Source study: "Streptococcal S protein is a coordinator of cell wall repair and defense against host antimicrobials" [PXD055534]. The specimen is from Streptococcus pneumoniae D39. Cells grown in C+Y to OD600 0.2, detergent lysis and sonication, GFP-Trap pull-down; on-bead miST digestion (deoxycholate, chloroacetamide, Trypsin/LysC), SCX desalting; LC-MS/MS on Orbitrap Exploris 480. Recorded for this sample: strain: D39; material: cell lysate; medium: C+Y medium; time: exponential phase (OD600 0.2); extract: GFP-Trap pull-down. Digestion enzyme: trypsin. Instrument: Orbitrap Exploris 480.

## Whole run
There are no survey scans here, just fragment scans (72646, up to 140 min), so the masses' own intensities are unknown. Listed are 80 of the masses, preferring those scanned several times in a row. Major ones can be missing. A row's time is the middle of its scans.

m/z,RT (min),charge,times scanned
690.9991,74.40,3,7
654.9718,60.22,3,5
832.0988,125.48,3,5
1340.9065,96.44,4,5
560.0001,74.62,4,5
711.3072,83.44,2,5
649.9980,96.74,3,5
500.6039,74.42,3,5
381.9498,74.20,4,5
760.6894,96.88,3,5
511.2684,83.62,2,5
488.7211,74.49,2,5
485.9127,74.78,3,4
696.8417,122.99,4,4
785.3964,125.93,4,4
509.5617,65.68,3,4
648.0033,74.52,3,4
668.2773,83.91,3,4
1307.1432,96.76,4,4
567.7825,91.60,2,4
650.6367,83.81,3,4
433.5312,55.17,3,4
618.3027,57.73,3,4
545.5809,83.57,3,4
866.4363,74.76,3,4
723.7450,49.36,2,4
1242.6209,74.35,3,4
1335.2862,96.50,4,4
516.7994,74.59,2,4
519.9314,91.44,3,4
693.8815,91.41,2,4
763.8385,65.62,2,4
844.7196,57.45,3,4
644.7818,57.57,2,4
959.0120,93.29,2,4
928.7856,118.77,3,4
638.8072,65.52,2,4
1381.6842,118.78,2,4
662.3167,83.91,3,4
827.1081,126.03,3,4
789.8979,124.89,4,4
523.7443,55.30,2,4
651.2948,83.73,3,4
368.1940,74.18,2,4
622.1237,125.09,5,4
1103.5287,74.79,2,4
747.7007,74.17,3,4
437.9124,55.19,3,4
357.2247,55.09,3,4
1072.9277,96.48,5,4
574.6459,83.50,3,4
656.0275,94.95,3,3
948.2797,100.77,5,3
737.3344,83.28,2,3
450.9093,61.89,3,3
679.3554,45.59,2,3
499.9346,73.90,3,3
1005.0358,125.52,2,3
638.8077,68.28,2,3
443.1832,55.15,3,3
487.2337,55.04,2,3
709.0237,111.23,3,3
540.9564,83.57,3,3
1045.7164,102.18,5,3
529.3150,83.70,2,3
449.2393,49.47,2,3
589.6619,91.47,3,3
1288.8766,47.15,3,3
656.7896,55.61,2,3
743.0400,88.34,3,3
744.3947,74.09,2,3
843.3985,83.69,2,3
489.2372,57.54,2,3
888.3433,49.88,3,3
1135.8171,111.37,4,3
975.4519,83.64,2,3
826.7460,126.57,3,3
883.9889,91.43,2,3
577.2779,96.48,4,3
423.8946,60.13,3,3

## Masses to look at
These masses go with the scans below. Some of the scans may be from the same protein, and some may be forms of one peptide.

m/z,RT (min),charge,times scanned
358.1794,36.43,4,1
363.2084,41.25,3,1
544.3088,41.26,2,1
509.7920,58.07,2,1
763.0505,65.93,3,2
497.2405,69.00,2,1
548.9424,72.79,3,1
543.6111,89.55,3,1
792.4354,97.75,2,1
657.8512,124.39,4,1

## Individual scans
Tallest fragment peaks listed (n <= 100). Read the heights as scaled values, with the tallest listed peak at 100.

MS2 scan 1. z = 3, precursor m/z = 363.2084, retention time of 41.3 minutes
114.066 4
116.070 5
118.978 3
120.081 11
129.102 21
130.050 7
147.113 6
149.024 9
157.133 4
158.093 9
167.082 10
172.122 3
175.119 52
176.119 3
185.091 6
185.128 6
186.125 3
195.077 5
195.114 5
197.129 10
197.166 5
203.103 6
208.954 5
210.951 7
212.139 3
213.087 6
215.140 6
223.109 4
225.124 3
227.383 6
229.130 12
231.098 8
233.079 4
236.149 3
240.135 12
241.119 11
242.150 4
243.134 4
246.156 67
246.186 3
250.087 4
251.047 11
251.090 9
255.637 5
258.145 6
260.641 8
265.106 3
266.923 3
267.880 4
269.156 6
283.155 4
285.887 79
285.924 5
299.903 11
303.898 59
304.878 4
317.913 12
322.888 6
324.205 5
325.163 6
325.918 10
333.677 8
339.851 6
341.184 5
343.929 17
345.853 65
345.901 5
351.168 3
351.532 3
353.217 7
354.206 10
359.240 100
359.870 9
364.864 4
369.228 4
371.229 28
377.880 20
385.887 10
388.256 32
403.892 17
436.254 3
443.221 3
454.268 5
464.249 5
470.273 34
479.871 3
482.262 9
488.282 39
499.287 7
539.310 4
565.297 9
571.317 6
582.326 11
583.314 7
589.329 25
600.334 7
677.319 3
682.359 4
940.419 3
Annotation: 175.119 [y1] | 246.156 [y2] | 359.240 [y3] | 488.282 [y4] | 589.329 [y5] | 258.145 [b2] | 371.229 [b3] | 499.287 [b4] | 600.334 [b5] | 158.093 [y1-NH3] | 229.130 [y2-NH3] | 470.273 [y4-H2O] | 571.317 [y5-H2O] | 240.135 [b2-H2O] | 241.119 [b2-NH3] | 353.217 [b3-H2O] | 354.206 [b3-NH3] | 482.262 [b4-NH3] | 582.326 [b5-H2O] | 583.314 [b5-NH3]
Call: KELQTELAR
Confidence: high, 99%

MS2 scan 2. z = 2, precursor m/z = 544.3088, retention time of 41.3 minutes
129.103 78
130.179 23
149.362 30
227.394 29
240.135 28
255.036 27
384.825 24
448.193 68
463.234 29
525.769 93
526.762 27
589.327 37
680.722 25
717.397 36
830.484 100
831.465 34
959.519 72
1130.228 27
Annotation: 589.327 [y5] | 717.397 [y6] | 830.484 [y7] | 959.519 [y8] | 240.135 [b2-H2O]
Call: KELQTELAR
Confidence: high, 99%

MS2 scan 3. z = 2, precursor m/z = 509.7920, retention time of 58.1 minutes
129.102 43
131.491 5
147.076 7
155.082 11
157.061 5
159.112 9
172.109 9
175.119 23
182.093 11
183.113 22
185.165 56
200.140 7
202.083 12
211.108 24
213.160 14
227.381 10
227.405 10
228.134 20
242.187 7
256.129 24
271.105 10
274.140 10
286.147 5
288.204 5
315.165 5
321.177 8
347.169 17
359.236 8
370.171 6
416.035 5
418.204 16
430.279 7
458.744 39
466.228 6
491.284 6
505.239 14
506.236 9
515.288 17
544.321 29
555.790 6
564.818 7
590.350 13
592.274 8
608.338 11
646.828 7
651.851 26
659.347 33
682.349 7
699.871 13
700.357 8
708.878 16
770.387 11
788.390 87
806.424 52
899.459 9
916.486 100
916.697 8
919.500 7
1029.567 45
Annotation: 321.177 [y3] | 491.284 [y5] | 590.350 [y6] | 806.424 [y8] | 919.500 [y9] | 213.160 [b2] | 129.102 [y1-H2O] | 185.165 [a2]
Call: VISEVGLSSK
Confidence: high, 98%
Looks chimeric with: LNSSVIKEDNAAIR (3+, m/z 510.61): 175.119 [y1] | 228.134 [b2] | 288.204 [y2] | 315.165 [b3] | 430.279 [y4] | 544.321 [y5] | 659.347 [y6] | 788.390 [y7] | 916.486 [y8] | 1029.567 [y9]

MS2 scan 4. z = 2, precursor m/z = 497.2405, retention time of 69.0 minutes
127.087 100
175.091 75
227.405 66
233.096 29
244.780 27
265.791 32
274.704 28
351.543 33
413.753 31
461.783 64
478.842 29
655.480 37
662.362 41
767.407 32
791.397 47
Annotation: 662.362 [y6] | 791.397 [y7] | 175.091 [a2]
Call: AMEAAELMK
Confidence: fairly high, 90%

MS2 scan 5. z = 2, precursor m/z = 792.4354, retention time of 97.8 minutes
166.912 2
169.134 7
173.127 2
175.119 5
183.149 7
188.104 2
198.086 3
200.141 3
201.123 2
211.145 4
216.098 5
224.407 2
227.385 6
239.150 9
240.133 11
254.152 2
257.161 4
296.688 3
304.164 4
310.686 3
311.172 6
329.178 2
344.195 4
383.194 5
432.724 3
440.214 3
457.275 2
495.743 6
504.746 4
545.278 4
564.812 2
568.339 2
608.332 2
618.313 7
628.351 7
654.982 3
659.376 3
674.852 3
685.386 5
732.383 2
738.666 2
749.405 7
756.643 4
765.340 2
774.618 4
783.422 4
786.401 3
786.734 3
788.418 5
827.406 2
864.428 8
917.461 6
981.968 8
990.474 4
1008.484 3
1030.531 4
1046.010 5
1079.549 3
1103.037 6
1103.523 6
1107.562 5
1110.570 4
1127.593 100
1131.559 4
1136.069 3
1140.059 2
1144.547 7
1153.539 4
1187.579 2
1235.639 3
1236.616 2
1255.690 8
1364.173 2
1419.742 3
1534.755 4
Annotation: 175.119 [y1] | 304.164 [y2] | 659.376 [y5] | 788.418 [y6] | 917.461 [y7] | 1030.531 [y8] | 1127.593 [y9] | 1255.690 [y10] | 628.351 [y10++] | 201.123 [b2] | 329.178 [b3] | 457.275 [b4] | 1110.570 [y9-NH3] | 311.172 [b3-H2O] | 173.127 [a2] | 783.422 [parent-H2O++] | 183.149 [int. PL-CO] | 188.104 [int. SQ-CO] | 198.086 [int. SQ-H2O] | 211.145 [int. PL] | 216.098 [int. SQ] | 257.161 [int. QK] | 344.195 [int. SQK]
Call: LSQKPLEELLEER
Confidence: high, 99%

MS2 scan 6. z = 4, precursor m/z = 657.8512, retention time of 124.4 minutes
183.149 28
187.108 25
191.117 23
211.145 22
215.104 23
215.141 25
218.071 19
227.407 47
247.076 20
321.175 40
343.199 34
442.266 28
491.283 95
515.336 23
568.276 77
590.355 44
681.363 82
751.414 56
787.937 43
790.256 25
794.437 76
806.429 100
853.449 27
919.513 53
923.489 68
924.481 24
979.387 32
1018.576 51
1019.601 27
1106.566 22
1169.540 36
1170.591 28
Against scan 3, this peptide measures about 1609.81 Da heavier. Shared peaks include that scan's y3, y5, y6, y8 and y9.
Annotation: 321.175 [y3] | 491.283 [y5] | 590.355 [y6] | 806.429 [y8] | 919.513 [y9] | 1018.576 [y10] | 787.937 [y15++] | 853.449 [y16++] | 215.141 [b2] | 568.276 [b5] | 681.363 [b6] | 794.437 [b7] | 923.489 [b8] | 1169.540 [b10] | 187.108 [int. DV-CO] | 215.104 [int. DV] | 247.076 [int. MD] | 343.199 [int. VDK] | 442.266 [int. VVDK]
Call: ITSHELLEMDVVDKVISEVGLSSK
Confidence: high, 99%

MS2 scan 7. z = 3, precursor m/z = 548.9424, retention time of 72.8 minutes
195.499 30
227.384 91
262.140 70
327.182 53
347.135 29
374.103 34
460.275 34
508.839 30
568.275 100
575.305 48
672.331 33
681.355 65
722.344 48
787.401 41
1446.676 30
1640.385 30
Annotation: 262.140 [y2] | 460.275 [y4] | 575.305 [y5] | 722.344 [y6] | 672.331 [y11++] | 568.275 [b5] | 681.355 [b6]
Call: ITSHELLEM(+15.99)DVVDK
Confidence: high, 99%

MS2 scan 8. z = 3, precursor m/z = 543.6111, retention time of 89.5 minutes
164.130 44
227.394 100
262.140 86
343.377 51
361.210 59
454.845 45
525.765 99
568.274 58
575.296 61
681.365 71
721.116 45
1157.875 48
Compared with scan 7, the neutral mass is about 15.99 Da lighter. The peaks in common include that scan's b5, b6, y2 and y5.
Annotation: 262.140 [y2] | 361.210 [y3] | 575.296 [y5] | 568.274 [b5] | 681.365 [b6]
Call: ITSHELLEMDVVDK
Confidence: fairly high, 90%

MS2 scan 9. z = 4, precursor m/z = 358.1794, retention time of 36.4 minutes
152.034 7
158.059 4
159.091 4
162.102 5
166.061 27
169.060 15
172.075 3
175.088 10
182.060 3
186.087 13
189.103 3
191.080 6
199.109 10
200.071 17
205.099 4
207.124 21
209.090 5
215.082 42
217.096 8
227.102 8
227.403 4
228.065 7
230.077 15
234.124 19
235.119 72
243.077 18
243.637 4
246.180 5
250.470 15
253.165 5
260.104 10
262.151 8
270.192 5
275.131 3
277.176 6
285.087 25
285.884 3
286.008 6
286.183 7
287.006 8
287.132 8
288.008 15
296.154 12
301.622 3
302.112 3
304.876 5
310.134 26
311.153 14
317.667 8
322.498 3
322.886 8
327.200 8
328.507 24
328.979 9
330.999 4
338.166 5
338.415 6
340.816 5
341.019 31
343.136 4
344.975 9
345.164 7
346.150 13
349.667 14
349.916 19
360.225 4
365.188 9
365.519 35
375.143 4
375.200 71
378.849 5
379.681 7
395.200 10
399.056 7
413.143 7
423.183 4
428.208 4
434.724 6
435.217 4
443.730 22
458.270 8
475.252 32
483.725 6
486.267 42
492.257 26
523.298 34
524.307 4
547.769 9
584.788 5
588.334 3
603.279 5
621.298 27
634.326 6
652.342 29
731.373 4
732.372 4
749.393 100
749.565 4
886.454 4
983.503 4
Annotation: 523.298 [y4] | 262.151 [y4++] | 652.342 [y5] | 749.393 [y6] | 375.200 [y6++] | 250.470 [y6+++] | 886.454 [y7] | 443.730 [y7++] | 296.154 [y7+++] | 983.503 [y8] | 492.257 [y8++] | 328.507 [y8+++] | 286.183 [y2-NH3] | 634.326 [y5-H2O] | 317.667 [y5-H2O++] | 732.372 [y6-NH3] | 434.724 [y7-H2O++] | 435.217 [y7-NH3++] | 547.769 [y9-NH3++] | 302.112 [b3-NH3] | 234.124 [a2]
Call: NFGQPHPEGYRK
Confidence: high, 99%

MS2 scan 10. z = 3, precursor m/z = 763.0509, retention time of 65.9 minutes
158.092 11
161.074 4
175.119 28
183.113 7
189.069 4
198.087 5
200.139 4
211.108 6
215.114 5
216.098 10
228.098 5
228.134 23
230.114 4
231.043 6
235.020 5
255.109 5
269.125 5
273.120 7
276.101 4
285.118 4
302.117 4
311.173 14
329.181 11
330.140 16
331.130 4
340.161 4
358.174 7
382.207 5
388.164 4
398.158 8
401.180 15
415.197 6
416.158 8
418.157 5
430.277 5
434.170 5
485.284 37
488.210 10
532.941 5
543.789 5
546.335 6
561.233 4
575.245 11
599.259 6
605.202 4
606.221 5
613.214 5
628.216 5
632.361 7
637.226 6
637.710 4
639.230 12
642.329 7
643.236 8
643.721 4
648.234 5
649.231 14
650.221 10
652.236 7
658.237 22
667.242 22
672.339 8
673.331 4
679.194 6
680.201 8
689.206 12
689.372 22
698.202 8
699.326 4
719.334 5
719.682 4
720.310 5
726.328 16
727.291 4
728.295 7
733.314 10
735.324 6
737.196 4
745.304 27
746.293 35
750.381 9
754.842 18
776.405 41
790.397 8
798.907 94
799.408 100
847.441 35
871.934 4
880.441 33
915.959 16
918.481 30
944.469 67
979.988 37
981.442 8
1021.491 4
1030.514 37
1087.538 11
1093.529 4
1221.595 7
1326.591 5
Annotation: 175.119 [y1] | 430.277 [y4] | 543.789 [y10++] | 672.339 [y13++] | 750.381 [y15++] | 798.907 [y16++] | 880.441 [y17++] | 915.959 [y18++] | 979.988 [y20++] | 1030.514 [y21++] | 1087.538 [y22++] | 228.134 [b2] | 329.181 [b3] | 1021.491 [b21++] | 158.092 [y1-NH3] | 790.397 [y16-NH3++] | 871.934 [y17-NH3++] | 211.108 [b2-NH3] | 311.173 [b3-H2O] | 382.207 [b4-H2O] | 673.331 [b7-H2O] | 200.139 [a2] | 230.114 [int. TAG] | 415.197 [int. EER] | 799.408 [y16++ M+1]
Call: INTAGAYPGVGAEERGQGEAIAR
Confidence: high, 99%

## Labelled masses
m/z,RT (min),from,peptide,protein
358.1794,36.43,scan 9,NFGQPHPEGYRK,accA
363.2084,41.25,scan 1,KELQTELAR,accA
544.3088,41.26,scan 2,KELQTELAR,accA
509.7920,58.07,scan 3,VISEVGLSSK,accA
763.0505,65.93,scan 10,INTAGAYPGVGAEERGQGEAIAR,accA
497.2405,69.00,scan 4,AMEAAELMK,accA
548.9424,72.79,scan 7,ITSHELLEM(+15.99)DVVDK,accA
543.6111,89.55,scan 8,ITSHELLEMDVVDK,accA
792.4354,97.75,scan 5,LSQKPLEELLEER,accA
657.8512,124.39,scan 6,ITSHELLEMDVVDKVISEVGLSSK,accA

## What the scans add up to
- Scans 1, 2, 3, 4, 5, 6, 7, 8, 9 and 10: 8 peptides of Acetyl-coenzyme A carboxylase carboxyl transferase subunit alpha (accA, Q04M48). These scans cover residues 74-85, 104-126, 187-219 and 227-248 of its 255 residues.